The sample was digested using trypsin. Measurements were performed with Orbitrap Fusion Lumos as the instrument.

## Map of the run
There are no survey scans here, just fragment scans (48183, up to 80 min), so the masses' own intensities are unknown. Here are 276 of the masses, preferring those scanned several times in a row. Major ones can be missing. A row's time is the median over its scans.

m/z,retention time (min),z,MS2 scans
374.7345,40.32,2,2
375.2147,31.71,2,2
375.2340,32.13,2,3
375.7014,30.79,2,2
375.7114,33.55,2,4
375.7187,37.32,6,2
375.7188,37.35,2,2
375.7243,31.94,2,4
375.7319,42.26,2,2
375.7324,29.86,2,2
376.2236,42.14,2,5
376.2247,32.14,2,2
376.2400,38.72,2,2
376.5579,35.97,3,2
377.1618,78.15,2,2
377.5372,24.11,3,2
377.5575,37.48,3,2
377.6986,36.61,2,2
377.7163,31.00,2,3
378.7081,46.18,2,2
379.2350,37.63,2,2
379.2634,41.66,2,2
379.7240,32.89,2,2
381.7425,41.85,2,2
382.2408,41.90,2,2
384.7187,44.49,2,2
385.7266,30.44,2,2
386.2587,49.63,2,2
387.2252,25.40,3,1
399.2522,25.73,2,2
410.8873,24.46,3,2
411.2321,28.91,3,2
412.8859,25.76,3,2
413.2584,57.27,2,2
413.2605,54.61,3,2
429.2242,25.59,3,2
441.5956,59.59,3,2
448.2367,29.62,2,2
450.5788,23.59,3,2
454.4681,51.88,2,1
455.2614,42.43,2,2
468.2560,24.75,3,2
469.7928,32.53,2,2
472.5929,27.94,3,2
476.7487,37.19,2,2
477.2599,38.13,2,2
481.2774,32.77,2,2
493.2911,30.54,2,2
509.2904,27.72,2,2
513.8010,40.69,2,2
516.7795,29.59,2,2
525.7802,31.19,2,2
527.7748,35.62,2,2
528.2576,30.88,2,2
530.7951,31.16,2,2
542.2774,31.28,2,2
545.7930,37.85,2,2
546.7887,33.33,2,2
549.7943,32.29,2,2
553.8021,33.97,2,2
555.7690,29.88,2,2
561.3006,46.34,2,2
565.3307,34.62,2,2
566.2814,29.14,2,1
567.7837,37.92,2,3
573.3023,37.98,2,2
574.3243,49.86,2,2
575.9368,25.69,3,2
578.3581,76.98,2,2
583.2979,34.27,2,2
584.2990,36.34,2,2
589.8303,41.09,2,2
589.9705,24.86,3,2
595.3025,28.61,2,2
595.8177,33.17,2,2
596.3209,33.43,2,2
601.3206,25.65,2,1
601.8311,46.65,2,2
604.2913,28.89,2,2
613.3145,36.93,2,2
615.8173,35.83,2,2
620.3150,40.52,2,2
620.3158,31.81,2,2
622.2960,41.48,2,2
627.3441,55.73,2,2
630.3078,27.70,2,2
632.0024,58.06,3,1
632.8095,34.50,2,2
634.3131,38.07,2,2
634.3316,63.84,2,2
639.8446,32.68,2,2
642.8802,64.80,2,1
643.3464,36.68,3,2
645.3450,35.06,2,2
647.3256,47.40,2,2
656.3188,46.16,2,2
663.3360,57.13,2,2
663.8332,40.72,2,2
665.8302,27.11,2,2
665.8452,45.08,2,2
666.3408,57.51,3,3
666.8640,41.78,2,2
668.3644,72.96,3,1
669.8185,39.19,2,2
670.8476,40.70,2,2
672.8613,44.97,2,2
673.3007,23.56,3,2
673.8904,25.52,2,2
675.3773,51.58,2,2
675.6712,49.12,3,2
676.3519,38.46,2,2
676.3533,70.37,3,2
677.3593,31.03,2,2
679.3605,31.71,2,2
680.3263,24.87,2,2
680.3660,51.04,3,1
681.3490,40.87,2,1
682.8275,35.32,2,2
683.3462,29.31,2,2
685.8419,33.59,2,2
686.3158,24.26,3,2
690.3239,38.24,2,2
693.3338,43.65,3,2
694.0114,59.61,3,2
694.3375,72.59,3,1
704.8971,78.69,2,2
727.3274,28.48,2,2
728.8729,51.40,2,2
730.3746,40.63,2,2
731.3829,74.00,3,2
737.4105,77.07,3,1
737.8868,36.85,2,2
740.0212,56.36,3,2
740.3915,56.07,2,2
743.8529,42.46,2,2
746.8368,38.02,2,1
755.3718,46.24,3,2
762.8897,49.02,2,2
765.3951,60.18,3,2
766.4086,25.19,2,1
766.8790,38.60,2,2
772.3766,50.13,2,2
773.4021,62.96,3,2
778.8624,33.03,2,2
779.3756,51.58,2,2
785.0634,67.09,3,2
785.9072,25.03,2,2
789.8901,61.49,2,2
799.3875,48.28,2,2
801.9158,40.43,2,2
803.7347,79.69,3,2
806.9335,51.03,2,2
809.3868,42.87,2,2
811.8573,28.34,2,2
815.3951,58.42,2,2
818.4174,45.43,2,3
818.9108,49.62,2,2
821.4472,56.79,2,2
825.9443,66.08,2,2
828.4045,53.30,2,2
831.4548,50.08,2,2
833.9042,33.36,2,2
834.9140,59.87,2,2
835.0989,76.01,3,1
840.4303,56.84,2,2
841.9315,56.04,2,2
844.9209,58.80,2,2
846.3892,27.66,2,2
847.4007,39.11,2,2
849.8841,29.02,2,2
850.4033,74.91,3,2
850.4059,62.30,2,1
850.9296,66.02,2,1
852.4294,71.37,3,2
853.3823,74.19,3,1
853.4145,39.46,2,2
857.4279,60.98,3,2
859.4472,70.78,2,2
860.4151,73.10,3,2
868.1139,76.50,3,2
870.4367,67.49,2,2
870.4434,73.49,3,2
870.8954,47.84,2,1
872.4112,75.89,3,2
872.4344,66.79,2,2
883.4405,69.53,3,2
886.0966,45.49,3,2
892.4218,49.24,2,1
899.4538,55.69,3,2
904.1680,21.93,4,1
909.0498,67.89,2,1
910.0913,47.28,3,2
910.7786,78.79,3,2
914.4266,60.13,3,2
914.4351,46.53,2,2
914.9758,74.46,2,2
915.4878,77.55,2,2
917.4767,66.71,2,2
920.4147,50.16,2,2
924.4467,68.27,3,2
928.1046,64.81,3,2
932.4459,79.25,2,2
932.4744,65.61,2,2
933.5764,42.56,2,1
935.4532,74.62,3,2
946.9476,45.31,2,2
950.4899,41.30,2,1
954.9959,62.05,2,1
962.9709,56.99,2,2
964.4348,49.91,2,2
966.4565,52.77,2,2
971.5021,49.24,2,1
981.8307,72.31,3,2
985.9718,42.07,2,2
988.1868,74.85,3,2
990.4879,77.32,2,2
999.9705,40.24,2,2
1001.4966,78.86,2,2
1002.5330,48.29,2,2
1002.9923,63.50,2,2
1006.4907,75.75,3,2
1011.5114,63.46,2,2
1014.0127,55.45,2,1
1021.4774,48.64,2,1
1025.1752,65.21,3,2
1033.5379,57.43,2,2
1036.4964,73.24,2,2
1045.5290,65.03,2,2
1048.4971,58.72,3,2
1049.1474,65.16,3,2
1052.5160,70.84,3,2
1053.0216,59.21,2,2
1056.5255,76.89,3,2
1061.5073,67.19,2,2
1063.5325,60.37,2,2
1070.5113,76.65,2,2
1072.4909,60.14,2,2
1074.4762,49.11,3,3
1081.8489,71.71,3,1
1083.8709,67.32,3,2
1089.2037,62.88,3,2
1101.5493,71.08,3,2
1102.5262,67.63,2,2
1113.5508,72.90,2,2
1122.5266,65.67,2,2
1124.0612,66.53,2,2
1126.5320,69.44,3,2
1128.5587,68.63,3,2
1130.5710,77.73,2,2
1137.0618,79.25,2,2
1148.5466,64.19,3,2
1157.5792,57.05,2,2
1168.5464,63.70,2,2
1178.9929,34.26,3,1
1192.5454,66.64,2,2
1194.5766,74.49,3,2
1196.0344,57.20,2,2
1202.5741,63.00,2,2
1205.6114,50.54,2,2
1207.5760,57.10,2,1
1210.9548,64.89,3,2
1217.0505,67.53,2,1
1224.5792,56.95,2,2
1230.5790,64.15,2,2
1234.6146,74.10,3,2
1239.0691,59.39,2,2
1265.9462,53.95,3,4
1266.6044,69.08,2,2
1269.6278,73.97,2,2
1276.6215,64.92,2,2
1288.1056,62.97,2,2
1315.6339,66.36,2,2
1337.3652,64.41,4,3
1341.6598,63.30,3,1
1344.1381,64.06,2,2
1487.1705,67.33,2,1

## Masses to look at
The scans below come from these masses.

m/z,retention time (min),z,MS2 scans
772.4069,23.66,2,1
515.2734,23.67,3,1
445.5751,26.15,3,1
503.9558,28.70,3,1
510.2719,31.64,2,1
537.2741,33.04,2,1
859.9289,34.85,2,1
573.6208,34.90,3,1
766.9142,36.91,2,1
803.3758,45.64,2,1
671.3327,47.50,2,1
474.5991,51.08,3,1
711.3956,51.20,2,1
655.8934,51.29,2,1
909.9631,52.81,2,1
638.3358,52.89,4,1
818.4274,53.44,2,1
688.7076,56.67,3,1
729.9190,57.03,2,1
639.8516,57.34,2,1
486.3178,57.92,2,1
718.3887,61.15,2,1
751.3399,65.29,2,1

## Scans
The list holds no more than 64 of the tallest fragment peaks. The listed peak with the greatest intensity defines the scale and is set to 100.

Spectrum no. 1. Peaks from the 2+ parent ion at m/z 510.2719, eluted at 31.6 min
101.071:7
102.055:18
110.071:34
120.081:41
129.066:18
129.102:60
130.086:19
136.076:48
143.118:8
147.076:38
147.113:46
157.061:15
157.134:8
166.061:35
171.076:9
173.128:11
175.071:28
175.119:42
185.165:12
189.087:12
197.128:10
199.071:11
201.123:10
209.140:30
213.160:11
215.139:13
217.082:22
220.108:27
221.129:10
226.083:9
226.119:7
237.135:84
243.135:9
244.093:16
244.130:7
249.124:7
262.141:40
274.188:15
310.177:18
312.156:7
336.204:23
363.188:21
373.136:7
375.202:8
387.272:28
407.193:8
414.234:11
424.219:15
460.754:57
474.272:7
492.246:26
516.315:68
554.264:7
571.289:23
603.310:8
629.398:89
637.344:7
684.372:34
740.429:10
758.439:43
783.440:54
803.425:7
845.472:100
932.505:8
Matches:
1. SSSELEIVR, 99%
Assigned peaks:
- imm E, 102.06
- a2, 147.08
- b2-18, 157.06
- b2, 175.07
- y1, 175.12
- b3-18, 244.09
- y2, 274.19
- b4-18, 373.14
- y3, 387.27
- y7-18(2+), 414.23
- y4, 516.32
- y5, 629.40
- y6-18, 740.43
- y6, 758.44
- y7, 845.47
- y8, 932.51

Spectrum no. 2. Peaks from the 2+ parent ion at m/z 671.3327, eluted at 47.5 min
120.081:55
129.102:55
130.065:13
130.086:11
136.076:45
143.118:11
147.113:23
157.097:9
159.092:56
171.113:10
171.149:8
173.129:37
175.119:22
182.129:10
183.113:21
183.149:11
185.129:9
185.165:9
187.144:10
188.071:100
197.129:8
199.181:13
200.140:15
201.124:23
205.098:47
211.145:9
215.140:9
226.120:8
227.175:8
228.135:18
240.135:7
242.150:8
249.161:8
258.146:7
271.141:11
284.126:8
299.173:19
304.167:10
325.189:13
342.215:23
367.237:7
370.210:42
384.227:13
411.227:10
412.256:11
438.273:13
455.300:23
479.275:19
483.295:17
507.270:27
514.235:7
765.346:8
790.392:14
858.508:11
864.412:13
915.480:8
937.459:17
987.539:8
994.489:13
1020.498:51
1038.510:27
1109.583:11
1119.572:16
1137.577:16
Matches:
1. GVVNHPGEFTVW, 99%
Assigned peaks:
- imm F, 120.08
- a2, 129.10
- b2, 157.10
- imm W, 159.09
- y1, 205.10
- PGE internal, 284.13
- y2, 304.17
- a4, 342.22
- b4, 370.21
- a5, 479.28
- b5, 507.27
- b8, 790.39
- b9, 937.46
- b10-18, 1020.50
- b10, 1038.51
- a11, 1109.58
- b11-18, 1119.57
- b11, 1137.58

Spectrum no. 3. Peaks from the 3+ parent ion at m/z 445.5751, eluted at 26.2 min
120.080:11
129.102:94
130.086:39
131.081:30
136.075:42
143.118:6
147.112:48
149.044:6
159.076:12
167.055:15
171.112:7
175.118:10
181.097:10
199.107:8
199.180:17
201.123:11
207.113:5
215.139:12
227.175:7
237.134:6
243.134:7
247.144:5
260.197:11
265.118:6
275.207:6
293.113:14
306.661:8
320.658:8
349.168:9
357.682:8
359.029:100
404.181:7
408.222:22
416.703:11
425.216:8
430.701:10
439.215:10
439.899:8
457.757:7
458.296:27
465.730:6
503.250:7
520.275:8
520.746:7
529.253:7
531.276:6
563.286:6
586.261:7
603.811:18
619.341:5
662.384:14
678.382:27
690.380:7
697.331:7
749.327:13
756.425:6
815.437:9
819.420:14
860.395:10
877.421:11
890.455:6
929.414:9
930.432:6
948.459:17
Matches:
1. REQGVSGYPTIK, 70%
2. other, 30%
Assigned peaks:
- y1-18, 129.10
- y1-17, 130.09
- imm Y, 136.08
- y1, 147.11
- y2, 260.20
- b6-17(2+), 320.66
- b7-17(2+), 349.17
- b7(2+), 357.68
- b8-17(2+), 430.70
- b8(2+), 439.22
- prec-17(3+), 439.90
- y4, 458.30
- b10-18(2+), 529.25
- y6, 678.38
- b7-17, 697.33
- b8-17, 860.40
- b8, 877.42

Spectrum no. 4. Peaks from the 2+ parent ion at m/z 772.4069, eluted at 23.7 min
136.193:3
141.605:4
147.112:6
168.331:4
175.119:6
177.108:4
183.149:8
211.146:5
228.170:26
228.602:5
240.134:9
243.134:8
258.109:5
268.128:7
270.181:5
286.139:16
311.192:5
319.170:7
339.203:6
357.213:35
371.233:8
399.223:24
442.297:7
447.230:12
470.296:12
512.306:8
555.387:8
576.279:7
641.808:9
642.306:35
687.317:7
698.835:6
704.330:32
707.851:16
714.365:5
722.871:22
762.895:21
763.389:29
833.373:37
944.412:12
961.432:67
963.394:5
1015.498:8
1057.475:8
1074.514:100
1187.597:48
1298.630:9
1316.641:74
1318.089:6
Matches: not identified

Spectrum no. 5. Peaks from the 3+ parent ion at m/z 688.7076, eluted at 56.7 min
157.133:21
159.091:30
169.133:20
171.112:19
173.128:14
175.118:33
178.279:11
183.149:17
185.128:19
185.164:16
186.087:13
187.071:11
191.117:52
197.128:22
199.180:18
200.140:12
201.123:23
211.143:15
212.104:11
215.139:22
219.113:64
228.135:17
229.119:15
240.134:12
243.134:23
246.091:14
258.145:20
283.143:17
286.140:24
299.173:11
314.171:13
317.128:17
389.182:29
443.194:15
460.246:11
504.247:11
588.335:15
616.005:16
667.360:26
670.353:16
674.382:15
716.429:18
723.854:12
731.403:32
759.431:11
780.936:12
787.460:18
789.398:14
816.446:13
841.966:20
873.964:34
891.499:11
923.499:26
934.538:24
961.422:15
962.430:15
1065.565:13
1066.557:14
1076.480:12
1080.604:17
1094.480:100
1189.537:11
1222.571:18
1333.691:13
Matches:
1. FAVDAVKLEDMIKSELQK, 90%
Assigned peaks:
- a2, 191.12
- b2, 219.11
- y2-17, 258.15
- AVD internal, 286.14
- b5, 504.25
- y16(3+), 616.01
- y11(2+), 667.36
- b7, 731.40
- y13(2+), 780.94
- y14(2+), 816.45
- y15(2+), 873.96
- y16(2+), 923.50
- y11, 1333.69

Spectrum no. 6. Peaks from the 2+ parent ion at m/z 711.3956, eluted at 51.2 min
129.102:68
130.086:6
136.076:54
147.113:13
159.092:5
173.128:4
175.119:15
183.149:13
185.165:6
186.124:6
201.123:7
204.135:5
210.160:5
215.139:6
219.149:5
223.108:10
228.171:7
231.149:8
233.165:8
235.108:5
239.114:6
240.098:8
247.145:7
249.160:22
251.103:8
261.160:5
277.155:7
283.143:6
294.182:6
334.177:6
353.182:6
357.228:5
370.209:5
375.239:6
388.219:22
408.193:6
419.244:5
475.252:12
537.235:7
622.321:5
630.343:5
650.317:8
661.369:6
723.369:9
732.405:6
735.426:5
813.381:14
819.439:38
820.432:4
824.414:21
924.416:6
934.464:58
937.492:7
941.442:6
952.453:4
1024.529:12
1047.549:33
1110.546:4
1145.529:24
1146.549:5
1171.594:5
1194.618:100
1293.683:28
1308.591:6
Matches:
1. KVFIDSAIEMLR, 99%
Assigned peaks:
- y1, 175.12
- b2-18, 210.16
- b2, 228.17
- b3-18, 357.23
- b3, 375.24
- y3, 419.24
- VFID internal, 475.25
- y5, 661.37
- y6, 732.41
- y7, 819.44
- y8, 934.46
- y9, 1047.55
- y10, 1194.62
- y11, 1293.68

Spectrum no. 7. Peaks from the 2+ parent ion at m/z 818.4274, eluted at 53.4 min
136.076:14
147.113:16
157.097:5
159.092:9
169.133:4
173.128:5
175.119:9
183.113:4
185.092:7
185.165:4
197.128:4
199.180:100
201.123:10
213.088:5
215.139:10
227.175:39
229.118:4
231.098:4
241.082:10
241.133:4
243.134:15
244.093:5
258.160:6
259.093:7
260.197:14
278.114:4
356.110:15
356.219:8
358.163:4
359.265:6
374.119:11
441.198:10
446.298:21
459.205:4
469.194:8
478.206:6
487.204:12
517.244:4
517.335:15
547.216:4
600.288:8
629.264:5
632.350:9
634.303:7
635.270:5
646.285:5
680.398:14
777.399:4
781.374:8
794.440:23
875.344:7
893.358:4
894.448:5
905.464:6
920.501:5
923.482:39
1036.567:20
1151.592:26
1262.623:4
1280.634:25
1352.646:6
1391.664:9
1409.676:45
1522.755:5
Matches:
1. IIEEDIENYASVIK, 99%
Assigned peaks:
- imm Y, 136.08
- y1, 147.11
- a2, 199.18
- DI-28 internal, 201.12
- IE-28 internal, 215.14
- b2, 227.18
- DI internal, 229.12
- EE-28 internal, 231.10
- EE-18 internal, 241.08
- IE internal, 243.13
- EN internal, 244.09
- EE internal, 259.09
- y2, 260.20
- NY internal, 278.11
- EED-18 internal, 356.11
- b3, 356.22
- EDI internal, 358.16
- y3, 359.27
- EED internal, 374.12
- y4, 446.30
- IEED internal, 487.20
- y5, 517.34
- b5, 600.29
- y6, 680.40
- y7, 794.44
- y8-18, 905.46
- y8, 923.48
- y9, 1036.57
- y10, 1151.59
- y11-18, 1262.62
- y11, 1280.63
- y12-18, 1391.66
- y12, 1409.68
- y13, 1522.76

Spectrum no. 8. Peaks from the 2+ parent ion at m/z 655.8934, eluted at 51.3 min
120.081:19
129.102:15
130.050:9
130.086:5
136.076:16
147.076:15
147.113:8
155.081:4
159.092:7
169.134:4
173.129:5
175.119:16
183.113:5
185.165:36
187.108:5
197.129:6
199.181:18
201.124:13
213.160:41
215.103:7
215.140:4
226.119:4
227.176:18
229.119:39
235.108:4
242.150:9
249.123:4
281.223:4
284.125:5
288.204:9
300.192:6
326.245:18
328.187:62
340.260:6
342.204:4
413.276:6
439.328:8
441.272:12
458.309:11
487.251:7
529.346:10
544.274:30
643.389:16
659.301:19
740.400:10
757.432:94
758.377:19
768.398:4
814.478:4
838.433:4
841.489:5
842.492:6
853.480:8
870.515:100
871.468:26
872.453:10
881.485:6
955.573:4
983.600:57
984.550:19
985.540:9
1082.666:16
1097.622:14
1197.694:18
Matches:
1. IDVLINNAGILR, 99%
Assigned peaks:
- y1, 175.12
- VL-28 internal, 185.17
- DV-28 internal, 187.11
- LI-28 internal, 199.18
- a2, 201.12
- VL internal, 213.16
- DV internal, 215.10
- LI internal, 227.18
- b2, 229.12
- AGI internal, 242.15
- y2, 288.20
- a3, 300.19
- VLI internal, 326.25
- b3, 328.19
- a4, 413.28
- b4, 441.27
- y4, 458.31
- y5, 529.35
- y6, 643.39
- y7-17, 740.40
- y7, 757.43
- b8, 853.48
- y8, 870.52
- y9, 983.60
- y10, 1082.67
- y11, 1197.69

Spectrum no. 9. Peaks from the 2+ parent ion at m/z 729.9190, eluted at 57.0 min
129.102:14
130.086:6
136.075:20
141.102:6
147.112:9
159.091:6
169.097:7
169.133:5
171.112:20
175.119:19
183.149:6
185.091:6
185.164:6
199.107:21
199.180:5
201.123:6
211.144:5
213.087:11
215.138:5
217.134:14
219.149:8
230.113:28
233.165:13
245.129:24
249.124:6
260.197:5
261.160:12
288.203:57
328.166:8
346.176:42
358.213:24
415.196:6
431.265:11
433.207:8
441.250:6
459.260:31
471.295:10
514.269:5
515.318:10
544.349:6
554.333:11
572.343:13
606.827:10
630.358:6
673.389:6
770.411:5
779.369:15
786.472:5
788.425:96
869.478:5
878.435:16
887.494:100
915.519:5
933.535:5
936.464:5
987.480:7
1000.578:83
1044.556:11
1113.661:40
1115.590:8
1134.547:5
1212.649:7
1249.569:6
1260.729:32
Matches:
1. TPFLLVGTQVDLR, 99%
Assigned peaks:
- a2, 171.11
- y1, 175.12
- b2, 199.11
- PF-28 internal, 217.13
- TQ internal, 230.11
- FL-28 internal, 233.17
- PF internal, 245.13
- FL internal, 261.16
- y2, 288.20
- b3-18, 328.17
- b3, 346.18
- PFL internal, 358.21
- a4, 431.27
- b4-18, 441.25
- b4, 459.26
- PFLL internal, 471.30
- a5, 544.35
- b5-18, 554.33
- b5, 572.34
- y5, 630.36
- y7-18, 770.41
- y7, 788.43
- y8-18, 869.48
- y8, 887.49
- y9, 1000.58
- y10, 1113.66
- y11, 1260.73

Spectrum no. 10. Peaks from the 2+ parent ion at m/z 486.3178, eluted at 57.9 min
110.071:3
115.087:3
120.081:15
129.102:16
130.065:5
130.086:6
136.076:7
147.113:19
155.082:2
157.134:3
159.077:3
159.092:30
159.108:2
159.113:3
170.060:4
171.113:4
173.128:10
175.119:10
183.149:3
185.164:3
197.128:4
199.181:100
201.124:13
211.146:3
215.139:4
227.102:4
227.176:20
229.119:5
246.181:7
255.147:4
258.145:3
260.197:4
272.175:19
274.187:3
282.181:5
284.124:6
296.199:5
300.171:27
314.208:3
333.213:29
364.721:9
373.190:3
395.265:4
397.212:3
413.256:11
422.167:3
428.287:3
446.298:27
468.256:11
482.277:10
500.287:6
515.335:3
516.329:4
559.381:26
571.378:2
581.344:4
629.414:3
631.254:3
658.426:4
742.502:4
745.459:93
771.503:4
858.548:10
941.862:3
Matches:
1. LLWLLSVK, 98%
Assigned peaks:
- y1-18, 129.10
- y1-17, 130.09
- y1, 147.11
- imm W, 159.09
- LS-28 internal, 173.13
- a2, 199.18
- LS internal, 201.12
- y4-17(2+), 215.14
- b2, 227.18
- y2, 246.18
- LW-28 internal, 272.18
- LLS-18 internal, 296.20
- LW internal, 300.17
- LLS internal, 314.21
- y3, 333.21
- y6-17(2+), 364.72
- b3, 413.26
- y4-18, 428.29
- y4, 446.30
- WLLS internal, 500.29
- y5, 559.38
- y6, 745.46
- y7, 858.55

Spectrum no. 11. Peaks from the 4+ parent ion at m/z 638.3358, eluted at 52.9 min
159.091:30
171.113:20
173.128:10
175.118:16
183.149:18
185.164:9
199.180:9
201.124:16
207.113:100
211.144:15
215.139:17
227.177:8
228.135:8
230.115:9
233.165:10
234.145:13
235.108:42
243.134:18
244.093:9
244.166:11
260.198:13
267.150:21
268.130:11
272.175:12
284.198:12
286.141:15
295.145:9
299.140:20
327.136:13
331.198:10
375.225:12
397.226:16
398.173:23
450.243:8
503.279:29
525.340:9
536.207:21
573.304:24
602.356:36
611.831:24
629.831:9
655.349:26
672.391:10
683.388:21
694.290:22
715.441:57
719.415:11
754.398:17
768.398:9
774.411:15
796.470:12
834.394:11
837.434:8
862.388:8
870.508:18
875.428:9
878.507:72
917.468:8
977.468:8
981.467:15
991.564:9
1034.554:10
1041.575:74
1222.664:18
Matches:
1. FK[Methyl]PVWIEEPTSPDDVLGHAAISK, 35%
2. other, 65%
Assigned peaks:
- imm W, 159.09
- y4-17(2+), 201.12
- y2, 234.15
- PTS-18 internal, 268.13
- b2-18, 272.18
- PTS internal, 286.14
- y12(2+), 611.83
- y13(2+), 655.35
- b5, 672.39
- y7, 683.39
- y15(2+), 754.40
- y8, 796.47
- y9-17, 878.51
- y12, 1222.66

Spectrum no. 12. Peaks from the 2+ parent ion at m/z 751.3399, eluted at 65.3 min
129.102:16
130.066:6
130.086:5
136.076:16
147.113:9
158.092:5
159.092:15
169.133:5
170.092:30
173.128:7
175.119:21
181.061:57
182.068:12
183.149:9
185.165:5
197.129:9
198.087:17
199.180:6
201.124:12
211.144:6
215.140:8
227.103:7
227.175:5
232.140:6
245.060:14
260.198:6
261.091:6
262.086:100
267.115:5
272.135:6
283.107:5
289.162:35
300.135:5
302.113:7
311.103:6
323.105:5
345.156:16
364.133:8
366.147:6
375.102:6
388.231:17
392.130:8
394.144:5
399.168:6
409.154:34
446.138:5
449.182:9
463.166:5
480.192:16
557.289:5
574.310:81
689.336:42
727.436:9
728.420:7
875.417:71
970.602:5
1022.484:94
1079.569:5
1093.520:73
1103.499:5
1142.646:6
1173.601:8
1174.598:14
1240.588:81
Matches:
1. NM[Oxidation]FAFWDWVGGR, 99%
Assigned peaks:
- y1-17, 158.09
- imm W, 159.09
- y1, 175.12
- b2-64, 198.09
- y2, 232.14
- b2-17, 245.06
- b2, 262.09
- y3-17, 272.14
- y3, 289.16
- WD internal, 302.11
- b3-64, 345.16
- M[Oxidation]FA internal, 366.15
- y4, 388.23
- b3-17, 392.13
- b3, 409.15
- FWD internal, 449.18
- b4-17, 463.17
- b4, 480.19
- y5-17, 557.29
- y5, 574.31
- y6, 689.34
- y7, 875.42
- y8, 1022.48
- y9, 1093.52
- y10, 1240.59

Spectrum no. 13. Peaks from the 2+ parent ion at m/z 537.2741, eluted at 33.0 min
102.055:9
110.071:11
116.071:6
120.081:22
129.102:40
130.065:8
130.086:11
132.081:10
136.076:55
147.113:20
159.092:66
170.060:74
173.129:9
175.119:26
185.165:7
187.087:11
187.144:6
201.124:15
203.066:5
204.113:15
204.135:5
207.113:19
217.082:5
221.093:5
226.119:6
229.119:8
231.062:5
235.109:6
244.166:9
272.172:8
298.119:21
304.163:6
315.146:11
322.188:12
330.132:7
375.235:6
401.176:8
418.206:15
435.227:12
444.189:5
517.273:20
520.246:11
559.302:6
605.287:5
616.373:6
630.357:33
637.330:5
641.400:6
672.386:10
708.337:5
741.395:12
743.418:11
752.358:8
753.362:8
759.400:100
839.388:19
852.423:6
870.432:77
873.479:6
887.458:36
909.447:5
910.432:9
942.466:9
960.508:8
Matches:
1. WQELVNER, 99%
Assigned peaks:
- imm E, 102.06
- imm W, 159.09
- y1, 175.12
- b2-17, 298.12
- y2, 304.16
- b2, 315.15
- y3-17, 401.18
- y3, 418.21
- y7-18(2+), 435.23
- b3, 444.19
- y4, 517.27
- y5, 630.36
- y6-18, 741.40
- b6-17, 753.36
- y6, 759.40
- y7-17, 870.43
- y7, 887.46

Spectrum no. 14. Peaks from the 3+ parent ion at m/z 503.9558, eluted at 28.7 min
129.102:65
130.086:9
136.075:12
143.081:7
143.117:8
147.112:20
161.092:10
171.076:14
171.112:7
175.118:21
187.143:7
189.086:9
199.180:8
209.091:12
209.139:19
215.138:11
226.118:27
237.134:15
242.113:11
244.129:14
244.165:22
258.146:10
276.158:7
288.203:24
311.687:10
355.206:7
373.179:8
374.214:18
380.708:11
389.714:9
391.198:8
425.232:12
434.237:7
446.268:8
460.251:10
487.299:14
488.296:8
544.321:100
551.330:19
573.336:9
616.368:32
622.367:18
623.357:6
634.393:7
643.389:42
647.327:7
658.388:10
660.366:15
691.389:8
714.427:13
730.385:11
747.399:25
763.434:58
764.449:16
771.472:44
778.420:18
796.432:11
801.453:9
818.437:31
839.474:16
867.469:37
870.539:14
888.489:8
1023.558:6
Matches:
1. TRPPVASSAVGLAQR, 99%
Assigned peaks:
- y1, 175.12
- VAS internal, 258.15
- b6(2+), 311.69
- b3, 355.21
- y3, 374.21
- b8-18(2+), 389.71
- b9-18(2+), 425.23
- b9(2+), 434.24
- y4, 487.30
- y5, 544.32
- b5, 551.33
- b6, 622.37
- y6, 643.39
- b7-18, 691.39
- y7, 714.43
- b8-18, 778.42
- b8, 796.43
- y8, 801.45
- a9, 839.47
- b9, 867.47
- y9, 888.49
- b11, 1023.56

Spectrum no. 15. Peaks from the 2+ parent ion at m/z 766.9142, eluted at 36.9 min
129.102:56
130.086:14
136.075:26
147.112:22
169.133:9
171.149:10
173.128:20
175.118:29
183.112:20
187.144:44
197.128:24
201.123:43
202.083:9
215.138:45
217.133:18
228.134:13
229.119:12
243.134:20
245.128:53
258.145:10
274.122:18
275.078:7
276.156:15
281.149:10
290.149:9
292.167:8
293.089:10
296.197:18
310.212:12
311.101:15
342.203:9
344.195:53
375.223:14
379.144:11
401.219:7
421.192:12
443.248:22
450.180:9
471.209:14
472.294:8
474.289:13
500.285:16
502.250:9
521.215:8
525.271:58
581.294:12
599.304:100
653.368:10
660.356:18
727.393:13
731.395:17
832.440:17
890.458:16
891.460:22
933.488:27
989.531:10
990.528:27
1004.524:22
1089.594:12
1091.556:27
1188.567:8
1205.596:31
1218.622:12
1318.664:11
Matches:
1. ITINSATTAGEVVEK, 99%
Assigned peaks:
- y1-18, 129.10
- y1-17, 130.09
- y1, 147.11
- a2, 187.14
- b2-18, 197.13
- b2, 215.14
- y2-18, 258.15
- y2, 276.16
- b3-18, 310.21
- y3, 375.22
- y4, 474.29
- y6, 660.36
- y7, 731.40
- y8, 832.44
- y9, 933.49
- y10, 1004.52
- y11, 1091.56
- y12-17, 1188.57
- y12, 1205.60

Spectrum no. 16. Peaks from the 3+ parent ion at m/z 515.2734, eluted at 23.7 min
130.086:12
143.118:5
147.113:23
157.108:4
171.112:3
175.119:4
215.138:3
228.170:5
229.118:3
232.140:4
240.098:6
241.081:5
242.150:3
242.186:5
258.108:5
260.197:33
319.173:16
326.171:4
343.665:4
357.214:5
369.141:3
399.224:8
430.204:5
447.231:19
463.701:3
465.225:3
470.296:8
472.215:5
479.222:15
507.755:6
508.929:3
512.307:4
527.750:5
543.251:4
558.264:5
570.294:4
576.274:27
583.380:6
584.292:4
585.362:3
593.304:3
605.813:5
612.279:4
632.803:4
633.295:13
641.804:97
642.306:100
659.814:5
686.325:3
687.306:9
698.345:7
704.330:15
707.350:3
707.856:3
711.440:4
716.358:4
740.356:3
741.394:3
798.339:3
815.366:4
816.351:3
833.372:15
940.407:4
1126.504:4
Matches: unassigned

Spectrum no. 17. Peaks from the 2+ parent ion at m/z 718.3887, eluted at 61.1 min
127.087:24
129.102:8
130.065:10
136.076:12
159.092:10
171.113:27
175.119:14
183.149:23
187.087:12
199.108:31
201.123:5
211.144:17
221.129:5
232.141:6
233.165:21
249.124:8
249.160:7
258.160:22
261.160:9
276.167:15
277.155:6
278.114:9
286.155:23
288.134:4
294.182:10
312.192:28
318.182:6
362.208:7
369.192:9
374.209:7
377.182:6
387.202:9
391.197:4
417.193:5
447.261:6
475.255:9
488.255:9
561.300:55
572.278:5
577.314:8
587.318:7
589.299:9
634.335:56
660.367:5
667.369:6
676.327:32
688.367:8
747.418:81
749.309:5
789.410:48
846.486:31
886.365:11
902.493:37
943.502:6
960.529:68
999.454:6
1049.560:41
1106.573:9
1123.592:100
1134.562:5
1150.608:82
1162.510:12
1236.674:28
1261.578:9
Matches:
1. VWTFLLDGVETR, 90%
Assigned peaks:
- imm W, 159.09
- y1, 175.12
- a2, 258.16
- y2, 276.17
- b2, 286.16
- TFL internal, 362.21
- b3-18, 369.19
- b3, 387.20
- y5, 561.30
- y6, 676.33
- y7, 789.41
- y8, 902.49
- y9, 1049.56
- y10, 1150.61

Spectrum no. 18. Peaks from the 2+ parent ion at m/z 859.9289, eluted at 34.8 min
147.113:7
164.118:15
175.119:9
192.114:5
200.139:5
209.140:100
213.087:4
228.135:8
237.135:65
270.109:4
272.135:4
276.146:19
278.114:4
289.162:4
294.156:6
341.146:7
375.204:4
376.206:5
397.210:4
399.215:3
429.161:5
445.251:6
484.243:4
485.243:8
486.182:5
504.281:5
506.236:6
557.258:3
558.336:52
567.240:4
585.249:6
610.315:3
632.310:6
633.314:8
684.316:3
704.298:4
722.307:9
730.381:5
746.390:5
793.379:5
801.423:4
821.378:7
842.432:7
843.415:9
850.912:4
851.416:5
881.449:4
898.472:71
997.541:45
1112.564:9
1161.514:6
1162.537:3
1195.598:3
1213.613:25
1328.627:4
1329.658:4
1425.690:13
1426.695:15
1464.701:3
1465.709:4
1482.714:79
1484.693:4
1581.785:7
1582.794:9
Matches:
1. HVGPN[Deamidated]TDVPAGDIGVGGR, 99%
Assigned peaks:
- y1, 175.12
- a2, 209.14
- PN[Deamidated] internal, 213.09
- b2, 237.14
- GPN[Deamidated] internal, 270.11
- y3-17, 272.14
- b3-18, 276.15
- y3, 289.16
- b3, 294.16
- PAGD internal, 341.15
- PN[Deamidated]TD internal, 429.16
- y5, 445.25
- b5, 506.24
- y6, 558.34
- b7-18, 704.30
- b7, 722.31
- y8, 730.38
- a8, 793.38
- y9, 801.42
- b8, 821.38
- prec-18(2+), 850.91
- prec-17(2+), 851.42
- y10-17, 881.45
- y10, 898.47
- y11, 997.54
- y12, 1112.56
- b12, 1161.51
- y13-18, 1195.60
- y13, 1213.61
- y14, 1328.63
- y15, 1425.69
- y15+i, 1426.70
- y16-18, 1464.70
- y16-18+i, 1465.71
- y16, 1482.71
- y17, 1581.79
- y17+i, 1582.79

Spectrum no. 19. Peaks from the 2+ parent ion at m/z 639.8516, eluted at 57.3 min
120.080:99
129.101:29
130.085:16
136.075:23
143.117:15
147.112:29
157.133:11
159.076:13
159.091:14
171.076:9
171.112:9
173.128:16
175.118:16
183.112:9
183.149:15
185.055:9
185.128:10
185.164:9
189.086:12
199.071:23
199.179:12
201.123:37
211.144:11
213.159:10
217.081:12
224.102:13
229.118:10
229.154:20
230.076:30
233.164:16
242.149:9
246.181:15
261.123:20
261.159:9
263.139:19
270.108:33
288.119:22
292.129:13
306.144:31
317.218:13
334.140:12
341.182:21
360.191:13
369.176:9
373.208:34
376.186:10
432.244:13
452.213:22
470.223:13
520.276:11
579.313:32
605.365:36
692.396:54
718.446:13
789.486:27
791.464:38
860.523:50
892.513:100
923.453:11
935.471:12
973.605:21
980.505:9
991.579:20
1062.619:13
Matches:
1. ESAVTVLFDAVK, 99%
Assigned peaks:
- imm F, 120.08
- y1-18, 129.10
- y1-17, 130.09
- AV-28 internal, 143.12
- y1, 147.11
- SA internal, 159.08
- AV internal, 171.11
- VT-28 internal, 173.13
- VT-18 internal, 183.11
- VL-28 internal, 185.16
- a2, 189.09
- b2-18, 199.07
- VT internal, 201.12
- VL internal, 213.16
- b2, 217.08
- y2-17, 229.15
- LF-28 internal, 233.16
- y2, 246.18
- LF internal, 261.16
- b3-18, 270.11
- b3, 288.12
- y3, 317.22
- FDA internal, 334.14
- b4-18, 369.18
- LFD internal, 376.19
- y4, 432.24
- b5-18, 470.22
- y5, 579.31
- y6, 692.40
- y7, 791.46
- y8, 892.51
- y9, 991.58
- y10, 1062.62

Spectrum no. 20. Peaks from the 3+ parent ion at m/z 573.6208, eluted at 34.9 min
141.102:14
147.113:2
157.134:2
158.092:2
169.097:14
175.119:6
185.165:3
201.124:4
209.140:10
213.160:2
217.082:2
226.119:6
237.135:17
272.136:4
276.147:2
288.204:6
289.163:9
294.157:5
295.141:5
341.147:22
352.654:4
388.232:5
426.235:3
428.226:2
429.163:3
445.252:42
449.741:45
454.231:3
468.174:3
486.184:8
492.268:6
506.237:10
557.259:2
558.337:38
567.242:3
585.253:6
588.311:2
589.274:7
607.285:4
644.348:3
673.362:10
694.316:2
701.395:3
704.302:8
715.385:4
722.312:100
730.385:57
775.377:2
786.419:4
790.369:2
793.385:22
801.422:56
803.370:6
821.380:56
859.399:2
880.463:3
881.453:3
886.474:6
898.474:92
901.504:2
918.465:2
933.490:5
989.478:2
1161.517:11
Same neutral mass as scan 18, in a different charge state and at about the same time. Shared peaks include that scan's b12, y1, y3, y5, y6, y8, y9 and y10.
Matches:
1. HVGPN[Deamidated]TDVPAGDIGVGGR, 98%
Assigned peaks:
- PA-28 internal, 141.10
- y1-17, 158.09
- PA internal, 169.10
- y1, 175.12
- a2, 209.14
- N[Deamidated]T internal, 217.08
- PAG internal, 226.12
- b2, 237.14
- y3-17, 272.14
- b3-18, 276.15
- y3, 289.16
- b3, 294.16
- b6-18(2+), 295.14
- PAGD internal, 341.15
- b7-18(2+), 352.65
- y4, 388.23
- y5-17, 428.23
- PN[Deamidated]TD internal, 429.16
- y5, 445.25
- y10(2+), 449.74
- PAGDI internal, 454.23
- b5, 506.24
- y6, 558.34
- b6-18, 589.27
- b6, 607.29
- y7, 673.36
- a7, 694.32
- b7-18, 704.30
- b7, 722.31
- y8, 730.39
- a8, 793.39
- y9, 801.42
- b8-18, 803.37
- b8, 821.38
- y10-18, 880.46
- y10-17, 881.45
- y10, 898.47
- b10, 989.48
- b12, 1161.52

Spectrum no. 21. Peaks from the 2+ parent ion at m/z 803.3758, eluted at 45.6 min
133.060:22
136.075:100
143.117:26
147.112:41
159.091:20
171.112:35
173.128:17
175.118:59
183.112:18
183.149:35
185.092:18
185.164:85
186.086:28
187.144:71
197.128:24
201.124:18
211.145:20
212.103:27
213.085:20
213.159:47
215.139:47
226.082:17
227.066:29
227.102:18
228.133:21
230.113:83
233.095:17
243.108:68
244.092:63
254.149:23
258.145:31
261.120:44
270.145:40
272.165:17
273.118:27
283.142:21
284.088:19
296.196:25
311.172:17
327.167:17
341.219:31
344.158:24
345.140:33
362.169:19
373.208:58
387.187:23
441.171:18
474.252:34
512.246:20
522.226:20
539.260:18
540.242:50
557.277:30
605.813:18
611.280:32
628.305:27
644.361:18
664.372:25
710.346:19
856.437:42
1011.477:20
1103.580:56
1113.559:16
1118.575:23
Matches:
1. ASNAGGVAVSGLEMTQN, 90%
Assigned peaks:
- y1, 133.06
- AGG internal, 186.09
- GVA internal, 228.13
- y2-18, 243.11
- y2-17, 244.09
- AVS internal, 258.15
- y2, 261.12
- b3, 273.12
- b4, 344.16
- y3-17, 345.14
- y3, 362.17
- SGLE internal, 387.19
- b6-17, 441.17
- b7-18, 539.26
- b7-17, 540.24
- b7, 557.28
- b8-17, 611.28
- b8, 628.31
- b9-17, 710.35
- b13, 1113.56

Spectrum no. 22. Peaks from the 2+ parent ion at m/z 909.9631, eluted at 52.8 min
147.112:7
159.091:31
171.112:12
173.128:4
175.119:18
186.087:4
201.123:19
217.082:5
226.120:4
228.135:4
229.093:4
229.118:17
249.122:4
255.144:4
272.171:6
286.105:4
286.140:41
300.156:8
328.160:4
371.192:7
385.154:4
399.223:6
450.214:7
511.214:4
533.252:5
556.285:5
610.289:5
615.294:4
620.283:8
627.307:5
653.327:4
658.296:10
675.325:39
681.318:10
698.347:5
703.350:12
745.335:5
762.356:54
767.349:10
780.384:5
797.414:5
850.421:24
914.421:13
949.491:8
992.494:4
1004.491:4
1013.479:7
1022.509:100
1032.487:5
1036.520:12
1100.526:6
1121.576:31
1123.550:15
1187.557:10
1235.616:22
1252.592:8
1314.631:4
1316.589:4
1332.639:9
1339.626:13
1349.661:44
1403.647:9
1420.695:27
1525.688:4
Matches:
1. IGGIQ[Deamidated]NNVYTEGLHFR, 80%
2. other, 20%
Assigned peaks:
- b2, 171.11
- y1, 175.12
- b3, 228.14
- GIQ[Deamidated] internal, 300.16
- NNV internal, 328.16
- b7-17, 681.32
- b7, 698.35
- b8-17, 780.38
- b8, 797.41
- y8-18, 1004.49
- y8, 1022.51
- y9, 1121.58
- y10, 1235.62
- y11-17, 1332.64
- y11, 1349.66

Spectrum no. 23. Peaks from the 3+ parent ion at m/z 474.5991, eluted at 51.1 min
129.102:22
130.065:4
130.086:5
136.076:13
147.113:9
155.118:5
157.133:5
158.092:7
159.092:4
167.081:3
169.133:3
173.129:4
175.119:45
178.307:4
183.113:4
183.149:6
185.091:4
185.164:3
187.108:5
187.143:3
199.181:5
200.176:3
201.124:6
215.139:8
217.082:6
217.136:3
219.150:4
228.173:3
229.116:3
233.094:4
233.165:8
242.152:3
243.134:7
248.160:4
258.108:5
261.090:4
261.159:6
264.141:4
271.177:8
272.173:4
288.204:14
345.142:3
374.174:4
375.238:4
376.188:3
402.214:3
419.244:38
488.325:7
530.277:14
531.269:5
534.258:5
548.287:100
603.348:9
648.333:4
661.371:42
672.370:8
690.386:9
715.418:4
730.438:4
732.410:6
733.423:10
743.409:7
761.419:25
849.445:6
The same neutral mass as scan 6, in a different charge state and at about the same time. The peaks in common include that scan's b2, b3, y1, y3, y5 and y6.
Matches:
1. KVFIDSAIEMLR, 99%
Assigned peaks:
- y1-17, 158.09
- y1, 175.12
- a2, 200.18
- ID-28 internal, 201.12
- IE-28 internal, 215.14
- b2, 228.17
- ID internal, 229.12
- EM-28 internal, 233.09
- FI-28 internal, 233.17
- IE internal, 243.13
- EM internal, 261.09
- FI internal, 261.16
- y2-17, 271.18
- y2, 288.20
- IEM internal, 374.17
- b3, 375.24
- FID internal, 376.19
- y3-17, 402.21
- y3, 419.24
- b4, 488.33
- y4-18, 530.28
- y4-17, 531.27
- y4, 548.29
- b5, 603.35
- y5, 661.37
- b6-18, 672.37
- b6, 690.39
- y6, 732.41
- a7, 733.42
- b7-18, 743.41
- b7, 761.42

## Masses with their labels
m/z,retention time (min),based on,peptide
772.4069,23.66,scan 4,no label
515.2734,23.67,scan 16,no label
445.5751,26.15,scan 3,REQGVSGYPTIK (uncertain)
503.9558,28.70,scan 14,TRPPVASSAVGLAQR
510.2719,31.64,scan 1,SSSELEIVR
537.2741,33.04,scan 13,WQELVNER
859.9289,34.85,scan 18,HVGPN[Deamidated]TDVPAGDIGVGGR
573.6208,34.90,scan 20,HVGPN[Deamidated]TDVPAGDIGVGGR
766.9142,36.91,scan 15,ITINSATTAGEVVEK
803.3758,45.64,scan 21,ASNAGGVAVSGLEMTQN
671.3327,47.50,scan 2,GVVNHPGEFTVW
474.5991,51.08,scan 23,KVFIDSAIEMLR
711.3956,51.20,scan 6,KVFIDSAIEMLR
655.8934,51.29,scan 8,IDVLINNAGILR
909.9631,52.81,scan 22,IGGIQ[Deamidated]NNVYTEGLHFR (uncertain)
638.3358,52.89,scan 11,FK[Methyl]PVWIEEPTSPDDVLGHAAISK (only a guess)
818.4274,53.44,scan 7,IIEEDIENYASVIK
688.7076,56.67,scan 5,FAVDAVKLEDMIKSELQK
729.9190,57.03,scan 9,TPFLLVGTQVDLR
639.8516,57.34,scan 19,ESAVTVLFDAVK
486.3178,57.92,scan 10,LLWLLSVK
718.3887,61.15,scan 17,VWTFLLDGVETR
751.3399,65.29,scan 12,NM[Oxidation]FAFWDWVGGR